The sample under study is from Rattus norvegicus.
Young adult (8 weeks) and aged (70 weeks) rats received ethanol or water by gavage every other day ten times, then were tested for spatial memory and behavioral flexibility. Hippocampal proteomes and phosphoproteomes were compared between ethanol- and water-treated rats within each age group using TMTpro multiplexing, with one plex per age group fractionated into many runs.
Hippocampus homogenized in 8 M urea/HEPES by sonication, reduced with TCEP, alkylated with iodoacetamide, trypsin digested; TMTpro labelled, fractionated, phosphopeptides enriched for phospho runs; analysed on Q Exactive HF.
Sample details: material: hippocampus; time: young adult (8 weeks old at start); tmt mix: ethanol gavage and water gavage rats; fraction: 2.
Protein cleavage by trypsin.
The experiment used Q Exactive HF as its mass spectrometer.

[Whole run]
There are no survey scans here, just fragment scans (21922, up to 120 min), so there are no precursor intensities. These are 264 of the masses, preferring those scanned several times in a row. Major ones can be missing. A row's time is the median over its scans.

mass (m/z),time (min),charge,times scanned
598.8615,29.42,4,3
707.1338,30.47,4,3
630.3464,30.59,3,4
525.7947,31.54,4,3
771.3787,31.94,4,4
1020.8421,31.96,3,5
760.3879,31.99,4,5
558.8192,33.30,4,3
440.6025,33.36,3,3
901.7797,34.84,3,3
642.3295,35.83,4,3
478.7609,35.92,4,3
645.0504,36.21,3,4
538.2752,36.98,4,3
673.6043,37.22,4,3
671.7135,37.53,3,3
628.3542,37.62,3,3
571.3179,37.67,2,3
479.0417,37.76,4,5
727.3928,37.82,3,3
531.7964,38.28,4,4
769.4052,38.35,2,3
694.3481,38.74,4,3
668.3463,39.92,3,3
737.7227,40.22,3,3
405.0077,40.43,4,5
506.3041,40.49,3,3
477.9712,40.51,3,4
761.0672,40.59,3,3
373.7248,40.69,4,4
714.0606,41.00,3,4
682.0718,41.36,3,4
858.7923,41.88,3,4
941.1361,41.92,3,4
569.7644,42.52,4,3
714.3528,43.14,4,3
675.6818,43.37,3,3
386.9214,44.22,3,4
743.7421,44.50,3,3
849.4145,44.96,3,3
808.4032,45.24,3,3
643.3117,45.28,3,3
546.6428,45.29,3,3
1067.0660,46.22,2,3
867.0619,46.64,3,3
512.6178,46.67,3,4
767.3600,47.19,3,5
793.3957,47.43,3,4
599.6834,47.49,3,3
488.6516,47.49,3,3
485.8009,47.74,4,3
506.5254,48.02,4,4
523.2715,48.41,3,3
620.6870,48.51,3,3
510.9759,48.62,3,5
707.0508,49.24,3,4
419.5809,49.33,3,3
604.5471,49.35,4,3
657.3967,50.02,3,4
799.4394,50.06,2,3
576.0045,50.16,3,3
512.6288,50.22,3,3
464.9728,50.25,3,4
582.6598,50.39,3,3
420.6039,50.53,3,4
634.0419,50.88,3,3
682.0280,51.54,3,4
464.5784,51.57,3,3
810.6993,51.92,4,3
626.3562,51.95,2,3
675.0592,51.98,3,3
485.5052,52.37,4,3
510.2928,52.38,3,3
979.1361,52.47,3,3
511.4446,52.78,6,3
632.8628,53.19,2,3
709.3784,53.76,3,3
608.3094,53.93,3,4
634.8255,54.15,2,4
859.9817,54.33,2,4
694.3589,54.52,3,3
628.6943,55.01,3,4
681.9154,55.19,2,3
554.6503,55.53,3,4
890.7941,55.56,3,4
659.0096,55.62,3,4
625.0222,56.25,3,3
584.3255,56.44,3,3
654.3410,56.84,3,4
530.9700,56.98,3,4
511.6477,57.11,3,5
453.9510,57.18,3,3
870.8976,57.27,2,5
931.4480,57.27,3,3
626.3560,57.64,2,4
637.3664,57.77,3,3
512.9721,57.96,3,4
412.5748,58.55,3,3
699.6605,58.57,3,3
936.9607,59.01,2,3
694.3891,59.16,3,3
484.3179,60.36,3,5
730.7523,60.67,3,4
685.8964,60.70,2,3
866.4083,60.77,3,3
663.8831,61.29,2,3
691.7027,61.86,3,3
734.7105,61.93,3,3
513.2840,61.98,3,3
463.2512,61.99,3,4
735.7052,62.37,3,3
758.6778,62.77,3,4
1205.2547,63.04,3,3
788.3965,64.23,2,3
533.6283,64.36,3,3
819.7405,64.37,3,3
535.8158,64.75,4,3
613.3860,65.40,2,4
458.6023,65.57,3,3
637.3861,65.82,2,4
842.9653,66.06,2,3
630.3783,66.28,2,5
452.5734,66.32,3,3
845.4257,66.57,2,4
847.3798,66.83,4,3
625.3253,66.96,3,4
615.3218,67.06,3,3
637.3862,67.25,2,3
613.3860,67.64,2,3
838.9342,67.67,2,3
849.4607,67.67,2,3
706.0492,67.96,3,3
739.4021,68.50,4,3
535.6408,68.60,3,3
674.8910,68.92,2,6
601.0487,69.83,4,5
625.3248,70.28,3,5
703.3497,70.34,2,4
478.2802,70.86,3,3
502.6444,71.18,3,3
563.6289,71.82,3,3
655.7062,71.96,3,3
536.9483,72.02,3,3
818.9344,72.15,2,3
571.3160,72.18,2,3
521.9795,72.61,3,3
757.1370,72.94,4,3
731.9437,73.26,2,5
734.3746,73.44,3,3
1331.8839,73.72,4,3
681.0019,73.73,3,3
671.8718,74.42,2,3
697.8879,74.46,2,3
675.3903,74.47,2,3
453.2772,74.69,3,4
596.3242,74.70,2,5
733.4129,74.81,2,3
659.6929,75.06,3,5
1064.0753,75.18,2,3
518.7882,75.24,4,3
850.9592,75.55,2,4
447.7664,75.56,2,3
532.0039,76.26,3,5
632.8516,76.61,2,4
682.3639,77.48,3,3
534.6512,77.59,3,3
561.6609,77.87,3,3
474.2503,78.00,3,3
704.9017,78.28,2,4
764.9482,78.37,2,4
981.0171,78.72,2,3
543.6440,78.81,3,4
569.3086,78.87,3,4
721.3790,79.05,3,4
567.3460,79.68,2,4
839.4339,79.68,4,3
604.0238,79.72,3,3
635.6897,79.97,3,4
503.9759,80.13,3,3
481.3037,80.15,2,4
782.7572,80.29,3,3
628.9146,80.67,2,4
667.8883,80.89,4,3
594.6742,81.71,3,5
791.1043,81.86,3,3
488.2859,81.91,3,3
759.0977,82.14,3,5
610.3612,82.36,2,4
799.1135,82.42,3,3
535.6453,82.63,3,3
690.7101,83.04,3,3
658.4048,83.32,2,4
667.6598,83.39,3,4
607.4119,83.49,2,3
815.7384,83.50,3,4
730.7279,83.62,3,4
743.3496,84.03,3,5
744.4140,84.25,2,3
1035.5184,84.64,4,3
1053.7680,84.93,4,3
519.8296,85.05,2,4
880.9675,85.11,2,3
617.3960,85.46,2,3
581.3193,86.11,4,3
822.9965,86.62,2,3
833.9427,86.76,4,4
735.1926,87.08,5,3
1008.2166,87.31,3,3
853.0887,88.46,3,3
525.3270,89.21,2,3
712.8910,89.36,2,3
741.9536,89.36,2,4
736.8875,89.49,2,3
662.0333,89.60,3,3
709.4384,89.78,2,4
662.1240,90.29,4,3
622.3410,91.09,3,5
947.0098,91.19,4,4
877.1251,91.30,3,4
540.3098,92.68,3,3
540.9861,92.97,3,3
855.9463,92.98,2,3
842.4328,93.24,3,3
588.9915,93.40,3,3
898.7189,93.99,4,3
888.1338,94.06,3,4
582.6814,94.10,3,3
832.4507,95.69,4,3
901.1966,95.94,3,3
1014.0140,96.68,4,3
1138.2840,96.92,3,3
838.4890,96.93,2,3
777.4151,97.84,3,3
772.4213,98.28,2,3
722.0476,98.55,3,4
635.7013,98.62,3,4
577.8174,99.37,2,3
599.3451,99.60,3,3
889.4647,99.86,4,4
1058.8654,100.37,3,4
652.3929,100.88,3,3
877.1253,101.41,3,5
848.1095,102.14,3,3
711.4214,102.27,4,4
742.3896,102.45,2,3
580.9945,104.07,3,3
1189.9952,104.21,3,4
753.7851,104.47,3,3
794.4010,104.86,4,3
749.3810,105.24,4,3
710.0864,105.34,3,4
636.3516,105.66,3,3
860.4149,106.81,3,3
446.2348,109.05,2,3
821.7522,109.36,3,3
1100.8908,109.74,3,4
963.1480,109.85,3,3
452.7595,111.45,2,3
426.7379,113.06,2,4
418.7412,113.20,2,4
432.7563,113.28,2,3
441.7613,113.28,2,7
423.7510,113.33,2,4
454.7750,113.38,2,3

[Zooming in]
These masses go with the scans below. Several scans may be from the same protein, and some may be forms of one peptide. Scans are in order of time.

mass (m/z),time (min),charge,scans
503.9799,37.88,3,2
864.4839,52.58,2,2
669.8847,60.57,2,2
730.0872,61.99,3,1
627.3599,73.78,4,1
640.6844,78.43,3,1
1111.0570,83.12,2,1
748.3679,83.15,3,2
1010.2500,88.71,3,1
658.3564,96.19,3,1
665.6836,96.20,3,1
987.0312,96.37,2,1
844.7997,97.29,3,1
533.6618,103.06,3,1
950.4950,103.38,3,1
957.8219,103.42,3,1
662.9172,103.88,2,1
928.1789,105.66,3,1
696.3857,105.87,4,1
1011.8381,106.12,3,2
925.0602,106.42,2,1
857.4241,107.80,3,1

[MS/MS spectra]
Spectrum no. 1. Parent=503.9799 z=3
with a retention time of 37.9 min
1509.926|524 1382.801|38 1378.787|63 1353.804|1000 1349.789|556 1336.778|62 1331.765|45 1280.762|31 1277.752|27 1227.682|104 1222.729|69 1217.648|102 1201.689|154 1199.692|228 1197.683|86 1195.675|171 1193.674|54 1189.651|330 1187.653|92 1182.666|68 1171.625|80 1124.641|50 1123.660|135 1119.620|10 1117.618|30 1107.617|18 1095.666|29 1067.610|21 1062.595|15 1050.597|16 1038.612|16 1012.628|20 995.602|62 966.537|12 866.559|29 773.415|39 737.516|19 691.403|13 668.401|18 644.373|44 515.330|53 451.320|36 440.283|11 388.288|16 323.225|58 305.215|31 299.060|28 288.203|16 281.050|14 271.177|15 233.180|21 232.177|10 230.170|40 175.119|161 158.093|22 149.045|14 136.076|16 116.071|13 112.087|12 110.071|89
Marked peaks:
175.119,y1 +R
288.203,y2 +L
515.330,y4 +QV
644.373,y5 +E
773.415,y6 +E
737.516,b1 +[TMTpro]-K[TMTpro]
866.559,b2 +E
995.602,b3 +E
1123.660,b4 +Q
1222.729,b5 +V
158.093,y1-NH3
271.177,y2-NH3
1095.666,a4
1509.926,precursor
112.087,imm. R-NH3
305.215,cleaved tag
Proposed sequence: [TMTpro]-K[TMTpro]EEQVLR (90%)
Protein: Unconventional myosin-Va (Myo5a, Q9QYF3)

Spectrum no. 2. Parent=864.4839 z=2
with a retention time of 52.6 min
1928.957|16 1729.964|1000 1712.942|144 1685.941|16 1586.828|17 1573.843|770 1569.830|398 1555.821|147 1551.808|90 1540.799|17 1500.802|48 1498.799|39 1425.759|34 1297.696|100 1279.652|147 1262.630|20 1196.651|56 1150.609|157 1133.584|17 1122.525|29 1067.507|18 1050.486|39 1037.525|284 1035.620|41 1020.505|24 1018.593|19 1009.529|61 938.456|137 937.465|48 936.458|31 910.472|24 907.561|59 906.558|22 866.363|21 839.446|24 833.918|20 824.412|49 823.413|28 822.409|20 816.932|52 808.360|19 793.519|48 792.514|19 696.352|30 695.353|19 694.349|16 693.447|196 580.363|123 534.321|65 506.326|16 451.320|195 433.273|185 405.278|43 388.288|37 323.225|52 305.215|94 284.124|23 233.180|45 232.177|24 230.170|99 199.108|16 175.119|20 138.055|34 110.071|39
Marked peaks:
451.320,y1 +K[TMTpro]
580.363,y2 +E
693.447,y3 +L
792.514,y4 +V
906.558,y5 +N
433.273,b1 +[TMTpro]-Q
534.321,b2 +T
694.349,b3 +C[Carbamidomethyl]
822.409,b4 +Q
936.458,b5 +N
405.278,a1
506.326,a2
305.215,cleaved tag
Proposed sequence: [TMTpro]-QTC[Carbamidomethyl]QNVLEK[TMTpro] (99%)
Protein: Unconventional myosin-Va (Myo5a, Q9QYF3)

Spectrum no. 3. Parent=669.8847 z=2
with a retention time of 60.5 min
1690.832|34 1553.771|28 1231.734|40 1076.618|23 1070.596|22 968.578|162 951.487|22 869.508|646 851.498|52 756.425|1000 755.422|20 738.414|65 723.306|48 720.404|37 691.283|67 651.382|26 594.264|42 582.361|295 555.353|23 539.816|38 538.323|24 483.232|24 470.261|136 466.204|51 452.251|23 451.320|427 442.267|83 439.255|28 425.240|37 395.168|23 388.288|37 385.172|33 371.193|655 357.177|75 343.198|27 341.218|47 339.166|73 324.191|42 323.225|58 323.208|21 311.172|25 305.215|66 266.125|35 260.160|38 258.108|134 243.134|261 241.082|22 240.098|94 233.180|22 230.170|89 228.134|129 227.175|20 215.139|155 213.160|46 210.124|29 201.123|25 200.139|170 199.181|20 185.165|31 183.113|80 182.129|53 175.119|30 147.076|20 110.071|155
Marked peaks:
451.320,y1 +K[TMTpro]
582.361,y2 +M
756.425,y4 +SS
869.508,y5 +L
968.578,y6 +V
243.134,b2 +LE
371.193,b3 +Q
470.261,b4 +V
651.382,y3-H2O
738.414,y4-H2O
851.498,y5-H2O
539.816,y7-H2O^2
452.251,b4-H2O
215.139,a2
343.198,a3
442.267,a4
183.113,int. LS-H2O
185.165,int. VL-CO
200.139,int. QV-CO
201.123,int. LS
213.160,int. VL
228.134,int. QV
240.098,int. EQ-H2O
258.108,int. EQ
339.166,int. EQV-H2O
341.218,int. QVL
357.177,int. EQV
305.215,cleaved tag
Proposed sequence: LEQVLSSMK[TMTpro] (99%)
Protein: Isocitrate dehydrogenase [NAD] subunit beta, mitochondrial (Idh3B, Q68FX0)

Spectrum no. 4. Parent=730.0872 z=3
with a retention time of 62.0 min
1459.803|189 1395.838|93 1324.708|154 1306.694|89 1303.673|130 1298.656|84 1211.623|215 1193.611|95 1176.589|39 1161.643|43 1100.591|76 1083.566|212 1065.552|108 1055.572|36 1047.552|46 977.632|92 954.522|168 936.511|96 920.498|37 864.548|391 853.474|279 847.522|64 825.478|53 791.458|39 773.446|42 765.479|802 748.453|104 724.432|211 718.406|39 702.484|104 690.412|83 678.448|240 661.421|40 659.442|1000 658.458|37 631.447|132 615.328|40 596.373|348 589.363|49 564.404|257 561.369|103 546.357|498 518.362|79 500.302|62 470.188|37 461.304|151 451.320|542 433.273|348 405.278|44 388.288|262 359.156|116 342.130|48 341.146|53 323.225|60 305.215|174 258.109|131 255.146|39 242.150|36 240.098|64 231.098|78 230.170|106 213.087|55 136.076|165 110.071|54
Marked peaks:
451.320,y1 +K[TMTpro]
564.404,y2 +L
678.448,y3 +N
765.479,y4 +S
864.548,y5 +V
977.632,y6 +L
596.373,b2 +YK[TMTpro]
724.432,b3 +Q
853.474,b4 +E
954.522,b5 +T
1083.566,b6 +E
1211.623,b7 +Q
1324.708,b8 +L
661.421,y3-NH3
748.453,y4-NH3
847.522,y5-NH3
936.511,b5-H2O
1065.552,b6-H2O
1193.611,b7-H2O
1306.694,b8-H2O
825.478,a4
1055.572,a6
213.087,int. ET-H2O
231.098,int. ET
240.098,int. QE-H2O
242.150,int. QL
258.109,int. QE
341.146,int. QET-H2O
359.156,int. QET
561.369,int. K[TMTpro]Q
690.412,int. K[TMTpro]QE
791.458,int. K[TMTpro]QET
136.076,imm. Y
305.215,cleaved tag
Proposed sequence: YK[TMTpro]QETEQLVSNLK[TMTpro] (99%)
Protein: Unconventional myosin-Va (Myo5a, Q9QYF3)

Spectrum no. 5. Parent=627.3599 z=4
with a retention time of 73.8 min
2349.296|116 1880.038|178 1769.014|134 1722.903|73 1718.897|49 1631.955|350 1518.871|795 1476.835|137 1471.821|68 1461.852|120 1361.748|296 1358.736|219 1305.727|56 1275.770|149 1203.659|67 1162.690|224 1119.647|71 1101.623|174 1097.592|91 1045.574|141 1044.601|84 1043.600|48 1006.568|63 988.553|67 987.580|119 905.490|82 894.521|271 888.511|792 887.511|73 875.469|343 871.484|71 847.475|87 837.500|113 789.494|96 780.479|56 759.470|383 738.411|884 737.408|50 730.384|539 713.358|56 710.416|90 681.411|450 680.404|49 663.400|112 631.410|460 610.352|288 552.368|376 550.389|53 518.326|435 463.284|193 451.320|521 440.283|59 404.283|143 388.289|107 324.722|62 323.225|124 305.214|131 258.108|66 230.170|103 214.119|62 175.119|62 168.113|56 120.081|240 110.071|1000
Marked peaks:
175.119,y1 +R
730.384,y8
1162.690,y9 +K[TMTpro]
1275.770,y10 +I
1461.852,y11 +W
1518.871,y12 +G
1631.955,y13 +L
1769.014,y14 +H
463.284,b2 +[TMTpro]-SA
610.352,b3 +F
738.411,b4 +Q
875.469,b5 +H
988.553,b6 +L
1045.574,b7 +G
713.358,y8-NH3
1880.038,y15-NH3
710.416,a4
847.475,a5
789.494,int. GWIK[TMTpro]
110.071,imm. H
120.081,imm. F
305.214,cleaved tag
Proposed sequence: [TMTpro]-SAFQHLGWIK[TMTpro]PGLGSGSR (99%)
Protein: Microsomal glutathione S-transferase 3 (Mgst3, D4ADS4)

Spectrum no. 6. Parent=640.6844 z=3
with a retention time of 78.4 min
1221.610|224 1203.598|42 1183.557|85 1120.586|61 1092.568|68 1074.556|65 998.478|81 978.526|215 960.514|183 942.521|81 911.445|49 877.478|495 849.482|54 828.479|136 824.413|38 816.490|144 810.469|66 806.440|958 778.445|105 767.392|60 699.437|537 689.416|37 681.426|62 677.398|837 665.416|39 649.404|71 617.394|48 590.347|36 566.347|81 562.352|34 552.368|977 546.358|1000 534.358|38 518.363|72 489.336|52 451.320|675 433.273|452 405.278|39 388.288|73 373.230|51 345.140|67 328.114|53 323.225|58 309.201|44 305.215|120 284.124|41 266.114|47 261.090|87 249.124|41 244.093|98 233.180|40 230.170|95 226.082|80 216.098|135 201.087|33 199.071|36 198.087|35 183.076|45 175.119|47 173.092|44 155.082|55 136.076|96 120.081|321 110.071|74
Marked peaks:
451.320,y1 +K[TMTpro]
552.368,y2 +T
699.437,y3 +F
828.479,y4 +E
942.521,y5 +N
433.273,b1 +[TMTpro]-Q
546.358,b2 +L
677.398,b3 +M
806.440,b4 +E
877.478,b5 +A
978.526,b6 +T
1092.568,b7 +N
1221.610,b8 +E
534.358,y2-H2O
681.426,y3-H2O
810.469,y4-H2O
960.514,b6-H2O
1074.556,b7-H2O
1203.598,b8-H2O
405.278,a1
518.363,a2
649.404,a3
778.445,a4
849.482,a5
155.082,int. AT-H2O
173.092,int. AT
183.076,int. EA-H2O
198.087,int. TN-H2O
201.087,int. EA
216.098,int. TN
226.082,int. NE-H2O
244.093,int. NE
249.124,int. FT
261.090,int. ME
345.140,int. TNE
120.081,imm. F
305.215,cleaved tag
Proposed sequence: [TMTpro]-QLMEATNEFTK[TMTpro] (99%)
Protein: Coiled-coil domain-containing protein 90B, mitochondrial (Ccdc90b, Q4V897)

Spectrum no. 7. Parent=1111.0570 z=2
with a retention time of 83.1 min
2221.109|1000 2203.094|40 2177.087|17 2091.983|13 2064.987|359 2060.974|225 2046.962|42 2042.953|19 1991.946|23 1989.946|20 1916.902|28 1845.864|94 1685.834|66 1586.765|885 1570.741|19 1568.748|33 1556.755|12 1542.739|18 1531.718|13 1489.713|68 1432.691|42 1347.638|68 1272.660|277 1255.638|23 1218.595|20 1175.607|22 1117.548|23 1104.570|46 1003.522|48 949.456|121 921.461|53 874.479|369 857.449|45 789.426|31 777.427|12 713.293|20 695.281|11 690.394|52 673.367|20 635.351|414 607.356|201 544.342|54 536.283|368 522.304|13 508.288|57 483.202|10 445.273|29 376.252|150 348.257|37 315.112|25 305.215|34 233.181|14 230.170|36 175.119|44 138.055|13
Marked peaks:
175.119,y1 +R
522.304,y4 +SFL
690.394,y6 +PA
777.427,y7 +S
874.479,y8 +P
1003.522,y9 +E
1104.570,y10 +T
1175.607,y11 +A
1272.660,y12 +P
1432.691,y13 +C[Carbamidomethyl]
1489.713,y14 +G
1586.765,y15 +P
1685.834,y16 +V
1845.864,y17 +C[Carbamidomethyl]
376.252,b1 +[TMTpro]-A
536.283,b2 +C[Carbamidomethyl]
635.351,b3 +V
789.426,b5 +PG
949.456,b6 +C[Carbamidomethyl]
1117.548,b8 +PA
1218.595,b9 +T
1347.638,b10 +E
1531.718,b12 +PS
673.367,y6-NH3
857.449,y8-NH3
1255.638,y12-NH3
1568.748,y15-H2O
348.257,a1
508.288,a2
607.356,a3
921.461,a6
2221.109,precursor
315.112,int. PGC[Carbamidomethyl]
483.202,int. PGC[Carbamidomethyl]PA
305.215,cleaved tag
Proposed sequence: [TMTpro]-AC[Carbamidomethyl]VPGC[Carbamidomethyl]PATEPSPASFLR (99%)
Protein: SET binding factor 1 (Sbf1, M0RAP5)

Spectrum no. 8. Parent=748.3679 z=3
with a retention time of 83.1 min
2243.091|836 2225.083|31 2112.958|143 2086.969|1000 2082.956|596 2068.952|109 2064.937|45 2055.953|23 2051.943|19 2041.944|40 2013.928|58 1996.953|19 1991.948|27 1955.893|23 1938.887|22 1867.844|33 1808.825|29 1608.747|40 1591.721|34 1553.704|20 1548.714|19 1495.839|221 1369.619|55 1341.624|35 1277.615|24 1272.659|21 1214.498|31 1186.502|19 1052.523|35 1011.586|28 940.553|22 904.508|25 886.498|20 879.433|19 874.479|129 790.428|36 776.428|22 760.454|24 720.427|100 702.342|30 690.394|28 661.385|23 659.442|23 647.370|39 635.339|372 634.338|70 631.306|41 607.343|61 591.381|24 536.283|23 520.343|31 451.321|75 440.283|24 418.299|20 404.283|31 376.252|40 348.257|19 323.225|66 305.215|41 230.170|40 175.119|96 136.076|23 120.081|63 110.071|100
Marked peaks:
175.119,y1 +R
690.394,y6
874.479,y8 +PS
1608.747,y15
1867.844,y17 +C[Carbamidomethyl]V
376.252,b1 +[TMTpro]-A
536.283,b2 +C[Carbamidomethyl]
1369.619,b10
1553.704,b12 +PS
1808.825,b15 +PAS
1955.893,b16 +F
1277.615,y12-NH3
1591.721,y15-NH3
348.257,a1
1341.624,a10
2243.091,precursor
120.081,imm. F
305.215,cleaved tag
Proposed sequence: [TMTpro]-AC[Carbamidomethyl]VPGC[Carbamidomethyl]PATEPSPASFLR plus a sodium ion in place of a proton (+21.982 Da), site not determined (40%)
Protein: SET binding factor 1 (Sbf1, M0RAP5), if the peptide is right

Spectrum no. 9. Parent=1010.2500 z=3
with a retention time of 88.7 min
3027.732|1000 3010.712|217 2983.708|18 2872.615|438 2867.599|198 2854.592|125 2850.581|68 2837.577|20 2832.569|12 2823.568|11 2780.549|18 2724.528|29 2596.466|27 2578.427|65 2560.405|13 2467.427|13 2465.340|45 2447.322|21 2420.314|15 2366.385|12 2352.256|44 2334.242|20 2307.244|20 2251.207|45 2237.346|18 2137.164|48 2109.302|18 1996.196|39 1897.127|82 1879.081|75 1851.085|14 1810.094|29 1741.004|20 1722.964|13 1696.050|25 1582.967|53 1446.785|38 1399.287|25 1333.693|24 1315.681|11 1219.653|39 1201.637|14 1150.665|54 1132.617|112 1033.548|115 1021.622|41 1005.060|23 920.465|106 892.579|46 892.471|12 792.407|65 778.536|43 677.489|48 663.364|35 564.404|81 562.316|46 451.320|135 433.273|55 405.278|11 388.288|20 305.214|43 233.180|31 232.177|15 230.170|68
Marked peaks:
451.320,y1 +K[TMTpro]
564.404,y2 +L
677.489,y3 +L
778.536,y4 +T
892.579,y5 +N
1021.622,y6 +E
1150.665,y7 +E
1582.967,y8 +K[TMTpro]
1696.050,y9 +L
1810.094,y10 +N
1897.127,y11 +S
1996.196,y12 +V
2237.346,y14 +QL
2366.385,y15 +E
2467.427,y16 +T
2596.466,y17 +E
433.273,b1 +[TMTpro]-Q
562.316,b2 +E
663.364,b3 +T
792.407,b4 +E
920.465,b5 +Q
1033.548,b6 +L
1132.617,b7 +V
1219.653,b8 +S
1333.693,b9 +N
1446.785,b10 +L
1879.081,b11 +K[TMTpro]
2137.164,b13 +EE
2251.207,b14 +N
2352.256,b15 +T
2465.340,b16 +L
2578.427,b17 +L
1201.637,b8-H2O
1315.681,b9-H2O
2334.242,b15-H2O
2447.322,b16-H2O
2560.405,b17-H2O
405.278,a1
892.471,a5
1851.085,a11
305.214,cleaved tag
Proposed sequence: [TMTpro]-QETEQLVSNLK[TMTpro]EENTLLK[TMTpro] (99%)
Protein: Unconventional myosin-Va (Myo5a, Q9QYF3)

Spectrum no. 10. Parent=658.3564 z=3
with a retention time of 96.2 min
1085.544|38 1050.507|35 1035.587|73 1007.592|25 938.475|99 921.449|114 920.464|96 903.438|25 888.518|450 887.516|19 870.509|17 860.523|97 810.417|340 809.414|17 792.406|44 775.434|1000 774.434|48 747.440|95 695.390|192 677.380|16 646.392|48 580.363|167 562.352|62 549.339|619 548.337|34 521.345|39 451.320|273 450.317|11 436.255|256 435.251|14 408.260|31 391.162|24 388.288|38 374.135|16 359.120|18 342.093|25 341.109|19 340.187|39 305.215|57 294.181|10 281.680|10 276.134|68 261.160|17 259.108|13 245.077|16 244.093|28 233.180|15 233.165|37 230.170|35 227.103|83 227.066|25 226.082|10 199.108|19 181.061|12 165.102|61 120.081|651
Marked peaks:
451.320,y1 +K[TMTpro]
580.363,y2 +E
695.390,y3 +D
810.417,y4 +D
938.475,y5 +Q
1085.544,y6 +F
436.255,b1 +[TMTpro]-M
549.339,b2 +L
646.392,b3 +P
775.434,b4 +E
888.518,b5 +L
1035.587,b6 +F
562.352,y2-H2O
281.680,y2-H2O^2
677.380,y3-H2O
792.406,y4-H2O
920.464,y5-H2O
921.449,y5-NH3
870.509,b5-H2O
408.260,a1
521.345,a2
747.440,a4
860.523,a5
1007.592,a6
199.108,int. PE-CO
227.066,int. DE-H2O
227.103,int. PE
233.165,int. LF-CO
244.093,int. QD
245.077,int. DE
261.160,int. LF
276.134,int. FQ
340.187,int. LPE
359.120,int. QDD
391.162,int. FQD
120.081,imm. F
305.215,cleaved tag
Proposed sequence: [TMTpro]-MLPELFQDDEK[TMTpro] (99%)
Protein: Unconventional myosin-Va (Myo5a, Q9QYF3)

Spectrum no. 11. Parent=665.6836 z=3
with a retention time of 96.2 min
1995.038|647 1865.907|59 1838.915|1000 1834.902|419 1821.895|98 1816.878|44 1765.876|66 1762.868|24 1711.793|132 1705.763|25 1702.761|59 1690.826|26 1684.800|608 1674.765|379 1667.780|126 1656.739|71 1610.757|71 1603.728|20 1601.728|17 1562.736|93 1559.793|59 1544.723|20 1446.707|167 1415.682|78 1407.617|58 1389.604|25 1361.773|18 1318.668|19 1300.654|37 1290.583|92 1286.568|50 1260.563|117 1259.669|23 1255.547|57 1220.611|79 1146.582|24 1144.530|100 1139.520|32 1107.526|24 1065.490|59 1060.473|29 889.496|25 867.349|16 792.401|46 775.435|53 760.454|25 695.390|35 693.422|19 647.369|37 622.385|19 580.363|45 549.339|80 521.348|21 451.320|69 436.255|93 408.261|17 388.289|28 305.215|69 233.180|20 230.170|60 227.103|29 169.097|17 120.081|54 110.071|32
Relative to scan 10, this peptide measures about 21.98 Da heavier. Shared peaks include that scan's b1, b2, b4, y1, y2 and y3. Shifted by that mass: that scan's y6 to 1107.526.
Marked peaks:
451.320,y1 +K[TMTpro]
580.363,y2 +E
695.390,y3 +D
1107.526,y6 +FQD[Cation:Na]
1220.611,y7 +L
1446.707,y9 +PE
1559.793,y10 +L
436.255,b1 +[TMTpro]-M
549.339,b2 +L
775.435,b4 +PE
1300.654,b8
1415.682,b9 +D
1544.723,b10 +E
408.261,a1
521.348,a2
1995.038,precursor
120.081,imm. F
305.215,cleaved tag
Proposed sequence: [TMTpro]-MLPELFQDDEK[TMTpro] with a sodium ion in place of a proton (+21.982 Da) (unlocalised) (90%)
Protein: Unconventional myosin-Va (Myo5a, Q9QYF3)

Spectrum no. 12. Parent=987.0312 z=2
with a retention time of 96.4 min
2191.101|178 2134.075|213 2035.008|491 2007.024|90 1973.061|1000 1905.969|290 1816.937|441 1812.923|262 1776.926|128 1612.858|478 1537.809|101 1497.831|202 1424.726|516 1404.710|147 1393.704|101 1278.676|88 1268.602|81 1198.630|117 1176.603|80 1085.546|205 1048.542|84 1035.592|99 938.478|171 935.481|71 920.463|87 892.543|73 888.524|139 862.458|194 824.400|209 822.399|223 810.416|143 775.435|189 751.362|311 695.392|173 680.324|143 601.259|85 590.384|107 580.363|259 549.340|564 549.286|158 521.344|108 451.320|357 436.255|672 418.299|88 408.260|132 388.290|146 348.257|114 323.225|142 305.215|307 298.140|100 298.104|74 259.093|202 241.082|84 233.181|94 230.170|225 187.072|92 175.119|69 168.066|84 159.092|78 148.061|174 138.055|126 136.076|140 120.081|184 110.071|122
Same neutral mass as scan 10, in a different charge state and at about the same time. The peaks in common include that scan's b5, b6, y1, y2, y3, y4, y5 and y6.
Marked peaks:
451.320,y1 +K[TMTpro]
580.363,y2 +E
695.392,y3 +D
810.416,y4 +D
938.478,y5 +Q
1085.546,y6 +F
1198.630,y7 +L
1424.726,y9 +PE
1537.809,y10 +L
436.255,b1 +[TMTpro]-M
549.340,b2 +L
775.435,b4 +PE
888.524,b5 +L
1035.592,b6 +F
1278.676,b8 +QD
1393.704,b9 +D
920.463,y5-H2O
408.260,a1
521.344,a2
1973.061,precursor
120.081,imm. F
305.215,cleaved tag
Proposed sequence: [TMTpro]-MLPELFQDDEK[TMTpro] (99%)
Protein: Unconventional myosin-Va (Myo5a, Q9QYF3)

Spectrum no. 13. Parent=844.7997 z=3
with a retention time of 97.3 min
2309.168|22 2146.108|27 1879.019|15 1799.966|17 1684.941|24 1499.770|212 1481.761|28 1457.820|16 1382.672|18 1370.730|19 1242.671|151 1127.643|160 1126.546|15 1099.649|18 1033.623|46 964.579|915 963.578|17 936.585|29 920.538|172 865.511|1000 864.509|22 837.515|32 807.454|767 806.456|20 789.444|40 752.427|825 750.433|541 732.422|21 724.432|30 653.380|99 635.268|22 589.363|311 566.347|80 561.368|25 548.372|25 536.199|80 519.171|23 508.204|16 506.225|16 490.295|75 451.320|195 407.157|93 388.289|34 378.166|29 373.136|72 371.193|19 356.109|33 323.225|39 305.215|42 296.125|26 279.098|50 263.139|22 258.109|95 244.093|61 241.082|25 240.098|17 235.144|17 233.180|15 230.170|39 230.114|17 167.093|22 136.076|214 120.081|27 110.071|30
Marked peaks:
451.320,y1 +K[TMTpro]
566.347,y2 +D
653.380,y3 +S
750.433,y4 +P
807.454,y5 +G
920.538,y6 +L
1033.623,y7 +L
490.295,b3 +[TMTpro]-GGA
589.363,b4 +V
752.427,b5 +Y
865.511,b6 +L
964.579,b7 +V
1127.643,b8 +Y
1242.671,b9 +D
1370.730,b10 +Q
1499.770,b11 +E
732.422,y4-H2O
789.444,y5-H2O
1481.761,b11-H2O
561.368,a4
724.432,a5
837.515,a6
936.585,a7
1099.649,a8
230.114,int. QE-CO
235.144,int. VY-CO
240.098,int. QE-H2O
244.093,int. DQ
258.109,int. QE
263.139,int. VY
279.098,int. YD
371.193,int. QEL
373.136,int. DQE
378.166,int. VYD
407.157,int. YDQ
506.225,int. VYDQ
536.199,int. YDQE
136.076,imm. Y
305.215,cleaved tag
Proposed sequence: [TMTpro]-GGAVYLVYDQELLGPSDK[TMTpro] (99%)
Protein: MICOS complex subunit MIC13 (Micos13, M0R719)

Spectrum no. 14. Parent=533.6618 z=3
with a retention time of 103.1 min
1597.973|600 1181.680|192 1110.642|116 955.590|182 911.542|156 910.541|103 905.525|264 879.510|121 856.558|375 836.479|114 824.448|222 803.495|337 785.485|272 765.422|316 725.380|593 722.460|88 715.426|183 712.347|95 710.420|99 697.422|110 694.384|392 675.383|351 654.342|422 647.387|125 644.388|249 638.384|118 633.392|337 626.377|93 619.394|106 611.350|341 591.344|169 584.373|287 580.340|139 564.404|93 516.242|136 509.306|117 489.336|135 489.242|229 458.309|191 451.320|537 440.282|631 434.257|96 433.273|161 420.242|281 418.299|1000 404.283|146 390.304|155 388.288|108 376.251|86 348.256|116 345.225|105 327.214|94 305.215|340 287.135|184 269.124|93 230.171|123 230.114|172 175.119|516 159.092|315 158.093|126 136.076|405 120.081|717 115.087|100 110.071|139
Marked peaks: none made
Proposed sequence: unassigned

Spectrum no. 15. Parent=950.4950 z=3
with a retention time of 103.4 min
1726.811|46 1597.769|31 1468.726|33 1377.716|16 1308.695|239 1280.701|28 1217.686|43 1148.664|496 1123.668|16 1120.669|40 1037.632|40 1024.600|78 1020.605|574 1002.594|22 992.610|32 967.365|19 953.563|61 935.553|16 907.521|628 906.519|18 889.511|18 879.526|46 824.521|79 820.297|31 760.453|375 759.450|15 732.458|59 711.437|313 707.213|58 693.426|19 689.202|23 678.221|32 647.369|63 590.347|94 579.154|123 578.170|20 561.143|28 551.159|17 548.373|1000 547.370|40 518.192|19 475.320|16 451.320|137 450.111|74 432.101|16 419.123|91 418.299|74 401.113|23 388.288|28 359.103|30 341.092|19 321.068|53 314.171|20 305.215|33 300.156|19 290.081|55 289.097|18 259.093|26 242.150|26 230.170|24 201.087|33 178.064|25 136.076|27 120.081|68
Marked peaks:
451.320,y1 +K[TMTpro]
548.373,y2 +P
711.437,y3 +Y
824.521,y4 +L
953.563,y5 +E
1024.600,y6 +A
1123.668,y7 +V
418.299,b1 +[TMTpro]-L
475.320,b2 +G
590.347,b3 +D
647.369,b4 +G
760.453,b5 +L
907.521,b6 +F
1020.605,b7 +L
1148.664,b8 +Q
1308.695,b9 +C[Carbamidomethyl]
1468.726,b10 +C[Carbamidomethyl]
1597.769,b11 +E
1726.811,b12 +E
693.426,y3-H2O
935.553,y5-H2O
889.511,b6-H2O
1002.594,b7-H2O
732.458,a5
879.526,a6
992.610,a7
1120.669,a8
1280.701,a9
201.087,int. AE
242.150,int. LQ
259.093,int. EE
289.097,int. QC[Carbamidomethyl]
290.081,int. C[Carbamidomethyl]E
300.156,int. EVA
314.171,int. AEL
321.068,int. C[Carbamidomethyl]C[Carbamidomethyl]
401.113,int. C[Carbamidomethyl]EE-H2O
419.123,int. C[Carbamidomethyl]EE
432.101,int. C[Carbamidomethyl]C[Carbamidomethyl]E-H2O
450.111,int. C[Carbamidomethyl]C[Carbamidomethyl]E
518.192,int. C[Carbamidomethyl]EEV
578.170,int. QC[Carbamidomethyl]C[Carbamidomethyl]E
579.154,int. C[Carbamidomethyl]C[Carbamidomethyl]EE
120.081,imm. F
136.076,imm. Y
305.215,cleaved tag
Proposed sequence: [TMTpro]-LGDGLFLQC[Carbamidomethyl]C[Carbamidomethyl]EEVAELYPK[TMTpro] (99%)
Protein: Isocitrate dehydrogenase [NAD] subunit beta, mitochondrial (Idh3B, Q68FX0)

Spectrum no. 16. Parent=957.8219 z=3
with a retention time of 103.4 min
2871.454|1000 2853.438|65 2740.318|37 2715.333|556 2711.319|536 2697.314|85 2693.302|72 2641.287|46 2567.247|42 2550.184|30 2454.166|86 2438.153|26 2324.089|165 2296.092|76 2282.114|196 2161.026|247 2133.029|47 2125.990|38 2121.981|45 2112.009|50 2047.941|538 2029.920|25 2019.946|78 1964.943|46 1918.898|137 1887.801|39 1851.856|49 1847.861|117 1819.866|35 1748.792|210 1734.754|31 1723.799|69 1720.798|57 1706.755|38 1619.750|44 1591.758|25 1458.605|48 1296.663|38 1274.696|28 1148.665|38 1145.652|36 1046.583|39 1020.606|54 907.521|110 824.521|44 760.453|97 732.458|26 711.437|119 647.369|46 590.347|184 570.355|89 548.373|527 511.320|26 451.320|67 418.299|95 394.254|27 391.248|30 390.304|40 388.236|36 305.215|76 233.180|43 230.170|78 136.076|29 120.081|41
Compared with scan 15, the neutral mass is about 21.98 Da heavier. Shared peaks include scan 15's b5, b6, b7, b8, y1, y2, y3 and y4. Shifted by that mass: scan 15's b12 to 1748.792.
Marked peaks:
451.320,y1 +K[TMTpro]
548.373,y2 +P
711.437,y3 +Y
824.521,y4 +L
1274.696,y8
1723.799,y11 +C[Carbamidomethyl]C[Carbamidomethyl]E
1851.856,y12 +Q
1964.943,y13 +L
2112.009,y14 +F
2282.114,y16 +GL
2454.166,y18 +GD
418.299,b1 +[TMTpro]-L
590.347,b3 +GD
647.369,b4 +G
760.453,b5 +L
907.521,b6 +F
1020.606,b7 +L
1148.665,b8 +Q
1748.792,b12
1847.861,b13 +V
1918.898,b14 +A
2047.941,b15 +E
2161.026,b16 +L
2324.089,b17 +Y
2029.920,b15-H2O
390.304,a1
732.458,a5
1720.798,a12
1819.866,a13
2019.946,a15
2133.029,a16
2296.092,a17
2871.454,precursor
120.081,imm. F
136.076,imm. Y
305.215,cleaved tag
Proposed sequence: [TMTpro]-LGDGLFLQC[Carbamidomethyl]C[Carbamidomethyl]EEVAELYPK[TMTpro] + a sodium ion in place of a proton (+21.982 Da) (site open) (90%)
Protein: Isocitrate dehydrogenase [NAD] subunit beta, mitochondrial (Idh3B, Q68FX0)

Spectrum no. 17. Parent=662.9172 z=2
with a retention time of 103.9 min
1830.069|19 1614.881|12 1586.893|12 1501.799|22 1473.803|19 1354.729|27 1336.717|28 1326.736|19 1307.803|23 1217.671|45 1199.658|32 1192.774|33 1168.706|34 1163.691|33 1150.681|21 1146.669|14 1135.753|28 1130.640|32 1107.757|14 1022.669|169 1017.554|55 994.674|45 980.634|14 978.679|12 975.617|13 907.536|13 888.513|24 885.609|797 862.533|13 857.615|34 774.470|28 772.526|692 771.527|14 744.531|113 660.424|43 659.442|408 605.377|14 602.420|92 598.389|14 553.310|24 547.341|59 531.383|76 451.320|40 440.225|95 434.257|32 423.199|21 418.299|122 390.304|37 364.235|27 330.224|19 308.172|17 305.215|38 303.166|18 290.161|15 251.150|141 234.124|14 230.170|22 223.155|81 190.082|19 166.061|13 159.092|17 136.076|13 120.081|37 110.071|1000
Marked peaks:
190.082,y2 +GN
303.166,y3 +L
440.225,y4 +H
553.310,y5 +L
907.536,y9
418.299,b1 +[TMTpro]-I
531.383,b2 +L
602.420,b3 +A
659.442,b4 +G
772.526,b5 +I
885.609,b6 +L
1022.669,b7 +H
1135.753,b8 +L
1192.774,b9 +G
423.199,y4-NH3
390.304,a1
744.531,a5
857.615,a6
994.674,a7
1107.757,a8
223.155,int. LH-CO
251.150,int. LH
308.172,int. HLG
364.235,int. ILH
110.071,imm. H
305.215,cleaved tag
Proposed sequence: [TMTpro]-ILAGILHLGN (95%)
Protein: Unconventional myosin-Va (Myo5a, Q9QYF3) (or a close relative)

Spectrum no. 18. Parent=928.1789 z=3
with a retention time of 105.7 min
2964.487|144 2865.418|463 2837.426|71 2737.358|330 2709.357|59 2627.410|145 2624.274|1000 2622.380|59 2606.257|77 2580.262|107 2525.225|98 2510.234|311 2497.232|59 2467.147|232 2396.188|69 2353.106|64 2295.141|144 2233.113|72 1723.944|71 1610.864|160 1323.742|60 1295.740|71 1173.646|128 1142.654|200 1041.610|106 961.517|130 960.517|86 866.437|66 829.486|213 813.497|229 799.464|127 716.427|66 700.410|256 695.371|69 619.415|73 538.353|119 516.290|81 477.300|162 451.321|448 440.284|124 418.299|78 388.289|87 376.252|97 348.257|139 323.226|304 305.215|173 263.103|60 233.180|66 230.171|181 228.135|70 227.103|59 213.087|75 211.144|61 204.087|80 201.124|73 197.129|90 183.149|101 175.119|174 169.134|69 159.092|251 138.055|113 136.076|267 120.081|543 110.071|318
Marked peaks:
175.119,y1 +R
960.517,y8
829.486,b5
1295.740,b9
1610.864,b11 +WE
1723.944,b12 +L
120.081,imm. F
159.092,imm. W
305.215,cleaved tag
Proposed sequence: [TMTpro]-GVRPDPLQQWELVPIEVFEAR (90%)
Protein: SET binding factor 1 (Sbf1, M0RAP5)

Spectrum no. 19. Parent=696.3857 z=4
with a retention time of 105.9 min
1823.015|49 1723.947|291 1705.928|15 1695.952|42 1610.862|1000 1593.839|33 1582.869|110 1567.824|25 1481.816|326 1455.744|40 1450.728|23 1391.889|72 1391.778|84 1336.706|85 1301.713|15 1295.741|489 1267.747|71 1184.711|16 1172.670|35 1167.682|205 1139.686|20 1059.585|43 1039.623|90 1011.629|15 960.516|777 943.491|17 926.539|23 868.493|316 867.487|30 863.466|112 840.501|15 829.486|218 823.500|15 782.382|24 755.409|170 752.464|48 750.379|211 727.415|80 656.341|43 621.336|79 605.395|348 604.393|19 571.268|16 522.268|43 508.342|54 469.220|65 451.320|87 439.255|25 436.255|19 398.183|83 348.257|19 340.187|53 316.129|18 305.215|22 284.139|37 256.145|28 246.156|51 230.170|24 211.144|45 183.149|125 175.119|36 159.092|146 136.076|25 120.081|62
The same neutral mass as scan 18, in a different charge state and at about the same time. Recurring here: scan 18's b5, b9, b11, b12, y1 and y8.
Marked peaks:
175.119,y1 +R
246.156,y2 +A
522.268,y4 +FE
621.336,y5 +V
750.379,y6 +E
863.466,y7 +I
960.516,y8 +P
1059.585,y9 +V
1172.670,y10 +L
1301.713,y11 +E
829.486,b5
926.539,b6 +P
1039.623,b7 +L
1167.682,b8 +Q
1295.741,b9 +Q
1481.816,b10 +W
1610.862,b11 +E
1723.947,b12 +L
1823.015,b13 +V
943.491,y8-NH3
1593.839,b11-NH3
1705.928,b12-H2O
1011.629,a7
1139.686,a8
1267.747,a9
1582.869,a11
1695.952,a12
183.149,int. PL-CO
211.144,int. PL
316.129,int. WE
340.187,int. PIE
439.255,int. ELVP
782.382,int. PLQQWE
120.081,imm. F
159.092,imm. W
305.215,cleaved tag
Proposed sequence: [TMTpro]-GVRPDPLQQWELVPIEVFEAR (99%)
Protein: SET binding factor 1 (Sbf1, M0RAP5)
Further peaks fit a co-eluting peptide: [TMTpro]-MYGVLPWNAFPGK[TMTpro] (3+), giving y1 451.320, y2 508.342, y3 605.395, b3 656.341, y4 752.464, b4 755.409, y5 823.500, b5 868.493, b9 1336.706

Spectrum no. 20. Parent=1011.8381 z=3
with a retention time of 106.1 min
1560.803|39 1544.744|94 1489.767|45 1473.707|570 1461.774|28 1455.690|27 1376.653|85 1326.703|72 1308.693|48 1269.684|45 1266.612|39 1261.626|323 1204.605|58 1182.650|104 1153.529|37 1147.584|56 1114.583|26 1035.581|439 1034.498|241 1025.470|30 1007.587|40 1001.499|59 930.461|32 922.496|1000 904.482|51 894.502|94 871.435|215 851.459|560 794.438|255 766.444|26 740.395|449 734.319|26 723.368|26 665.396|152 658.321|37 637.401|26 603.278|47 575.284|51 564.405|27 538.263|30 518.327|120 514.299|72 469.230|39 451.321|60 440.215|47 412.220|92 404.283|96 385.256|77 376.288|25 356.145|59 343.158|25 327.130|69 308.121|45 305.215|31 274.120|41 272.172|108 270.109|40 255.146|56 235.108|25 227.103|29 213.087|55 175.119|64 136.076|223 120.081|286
Marked peaks:
175.119,y1 +R
272.172,y2 +P
385.256,y3 +L
514.299,y4 +E
740.395,y6 +PE
871.435,y7 +M
1034.498,y8 +Y
1147.584,y9 +L
1204.605,y10 +G
1261.626,y11 +G
1376.653,y12 +D
1473.707,y13 +P
1544.744,y14 +A
404.283,b1 +[TMTpro]-V
518.327,b2 +N
665.396,b3 +F
794.438,b4 +E
851.459,b5 +G
922.496,b6 +A
1035.581,b7 +L
1182.650,b8 +F
1269.684,b9 +S
1326.703,b10 +G
1489.767,b11 +Y
1560.803,b12 +A
255.146,y2-NH3
723.368,y6-NH3
1455.690,y13-H2O
904.482,b6-H2O
1308.693,b10-H2O
376.288,a1
637.401,a3
766.444,a4
894.502,a6
1007.587,a7
1461.774,a11
213.087,int. PD
227.103,int. PE
235.108,int. FS
270.109,int. PDG
327.130,int. PDGG
356.145,int. PEE
440.215,int. PDGGL
469.230,int. PEEL
603.278,int. PDGGLY
120.081,imm. F
136.076,imm. Y
305.215,cleaved tag
Proposed sequence: [TMTpro]-VNFEGALFSGYAPDGGLYMPEELPR (99%)
Protein: Threonine synthase-like 2 (Thnsl2, Q5M7T9)

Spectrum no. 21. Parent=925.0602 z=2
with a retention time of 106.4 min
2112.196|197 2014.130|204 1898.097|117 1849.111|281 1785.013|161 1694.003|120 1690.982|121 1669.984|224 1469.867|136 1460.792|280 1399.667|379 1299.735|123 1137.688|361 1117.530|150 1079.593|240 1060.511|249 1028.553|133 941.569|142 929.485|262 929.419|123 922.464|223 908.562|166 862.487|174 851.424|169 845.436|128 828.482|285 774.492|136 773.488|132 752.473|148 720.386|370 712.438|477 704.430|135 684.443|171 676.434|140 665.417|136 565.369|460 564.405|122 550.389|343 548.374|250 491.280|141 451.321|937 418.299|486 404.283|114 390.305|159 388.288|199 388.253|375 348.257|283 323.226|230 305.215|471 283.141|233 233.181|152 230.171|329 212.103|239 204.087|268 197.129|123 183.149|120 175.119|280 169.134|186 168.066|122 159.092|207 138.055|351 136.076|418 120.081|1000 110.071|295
Marked peaks:
451.321,y1 +K[TMTpro]
550.389,y2 +V
665.417,y3 +D
828.482,y4 +Y
941.569,y5 +I
1137.688,y7 +PV
418.299,b1 +[TMTpro]-L
565.369,b2 +F
712.438,b3 +F
908.562,b5 +PV
1299.735,b8 +IYD
390.305,a1
684.443,a3
1849.111,precursor
120.081,imm. F
136.076,imm. Y
305.215,cleaved tag
Proposed sequence: [TMTpro]-LFFPVIYDVK[TMTpro] (99%)
Protein: poly(A)-specific ribonuclease (Cnot7, A0ABZ3NNN6)

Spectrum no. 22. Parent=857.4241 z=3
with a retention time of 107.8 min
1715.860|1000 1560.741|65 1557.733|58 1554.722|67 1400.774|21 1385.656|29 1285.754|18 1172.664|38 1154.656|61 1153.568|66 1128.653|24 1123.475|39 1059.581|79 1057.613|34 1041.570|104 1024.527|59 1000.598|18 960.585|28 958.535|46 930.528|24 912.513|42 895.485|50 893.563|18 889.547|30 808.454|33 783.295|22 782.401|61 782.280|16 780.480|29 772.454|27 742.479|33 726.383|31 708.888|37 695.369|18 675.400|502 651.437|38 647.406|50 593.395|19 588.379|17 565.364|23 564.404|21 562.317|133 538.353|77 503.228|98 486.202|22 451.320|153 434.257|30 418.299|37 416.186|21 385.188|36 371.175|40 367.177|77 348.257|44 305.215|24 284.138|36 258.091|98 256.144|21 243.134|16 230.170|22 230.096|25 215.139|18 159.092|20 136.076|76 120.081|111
Marked peaks:
503.228,y4
434.257,b1 +[TMTpro]-E
562.317,b2 +Q
675.400,b3 +I
772.454,b4 +P
958.535,b5 +W
1059.581,b6 +T
1172.664,b7 +L
1285.754,b8 +I
1400.774,b9 +D
486.202,y4-NH3
1041.570,b6-H2O
1154.656,b7-H2O
647.406,a3
367.177,int. PWT-H2O
371.175,int. PC[Carbamidomethyl]I
385.188,int. PWT
726.383,int. PWTLID
120.081,imm. F
136.076,imm. Y
159.092,imm. W
305.215,cleaved tag
Proposed sequence: [TMTpro]-EQIPWTLIDFYDNQPC[Carbamidomethyl]IN (99%)
Protein: Unconventional myosin-Va (Myo5a, Q9QYF3)

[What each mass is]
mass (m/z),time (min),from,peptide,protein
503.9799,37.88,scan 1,[TMTpro]-K[TMTpro]EEQVLR,Myo5a
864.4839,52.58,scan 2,[TMTpro]-QTC[Carbamidomethyl]QNVLEK[TMTpro],Myo5a
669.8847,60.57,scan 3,LEQVLSSMK[TMTpro],Idh3B
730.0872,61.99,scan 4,YK[TMTpro]QETEQLVSNLK[TMTpro],Myo5a
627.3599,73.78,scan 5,[TMTpro]-SAFQHLGWIK[TMTpro]PGLGSGSR,Mgst3
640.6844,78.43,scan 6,[TMTpro]-QLMEATNEFTK[TMTpro],Ccdc90b
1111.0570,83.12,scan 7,[TMTpro]-AC[Carbamidomethyl]VPGC[Carbamidomethyl]PATEPSPASFLR,Sbf1
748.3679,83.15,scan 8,[TMTpro]-AC[Carbamidomethyl]VPGC[Carbamidomethyl]PATEPSPASFLR with a sodium ion in place of a proton (+21.982 Da) (unlocalised) (only a guess),"Sbf1, if the peptide is right"
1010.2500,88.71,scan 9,[TMTpro]-QETEQLVSNLK[TMTpro]EENTLLK[TMTpro],Myo5a
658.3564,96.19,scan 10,[TMTpro]-MLPELFQDDEK[TMTpro],Myo5a
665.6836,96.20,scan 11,"[TMTpro]-MLPELFQDDEK[TMTpro] plus a sodium ion in place of a proton (+21.982 Da), site not determined",Myo5a
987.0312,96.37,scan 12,[TMTpro]-MLPELFQDDEK[TMTpro],Myo5a
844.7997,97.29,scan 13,[TMTpro]-GGAVYLVYDQELLGPSDK[TMTpro],Micos13
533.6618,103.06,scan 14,unlabelled,-
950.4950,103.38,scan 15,[TMTpro]-LGDGLFLQC[Carbamidomethyl]C[Carbamidomethyl]EEVAELYPK[TMTpro],Idh3B
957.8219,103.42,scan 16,"[TMTpro]-LGDGLFLQC[Carbamidomethyl]C[Carbamidomethyl]EEVAELYPK[TMTpro], carrying a sodium ion in place of a proton (+21.982 Da) at an undetermined site",Idh3B
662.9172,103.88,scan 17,[TMTpro]-ILAGILHLGN,Myo5a (or a close relative)
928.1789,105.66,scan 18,[TMTpro]-GVRPDPLQQWELVPIEVFEAR,Sbf1
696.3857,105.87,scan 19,[TMTpro]-GVRPDPLQQWELVPIEVFEAR,Sbf1
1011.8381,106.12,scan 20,[TMTpro]-VNFEGALFSGYAPDGGLYMPEELPR,Thnsl2
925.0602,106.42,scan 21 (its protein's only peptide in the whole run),[TMTpro]-LFFPVIYDVK[TMTpro],Cnot7 (rests on one peptide)
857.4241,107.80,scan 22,[TMTpro]-EQIPWTLIDFYDNQPC[Carbamidomethyl]IN,Myo5a

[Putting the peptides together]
- Scans 1, 2, 4, 9, 10, 11, 12, 17 and 22: 7 peptides of Unconventional myosin-Va (Myo5a, Q9QYF3). These scans cover residues 328-337, 480-497, 587-597, 725-733, 1016-1035 and 1179-1185 of its 1828 residues. 1 of the peptides could also come from a close relative.
- Scans 3, 15 and 16: 2 peptides of Isocitrate dehydrogenase [NAD] subunit beta, mitochondrial (Idh3B, Q68FX0). These scans cover residues 97-105 and 224-242 of its 385 residues.
- Scans 7, 18 and 19: 2 peptides of SET binding factor 1 (Sbf1, M0RAP5). These scans cover residues 1363-1383 and 1395-1412 of its 1893 residues. Scan 8 may belong here too.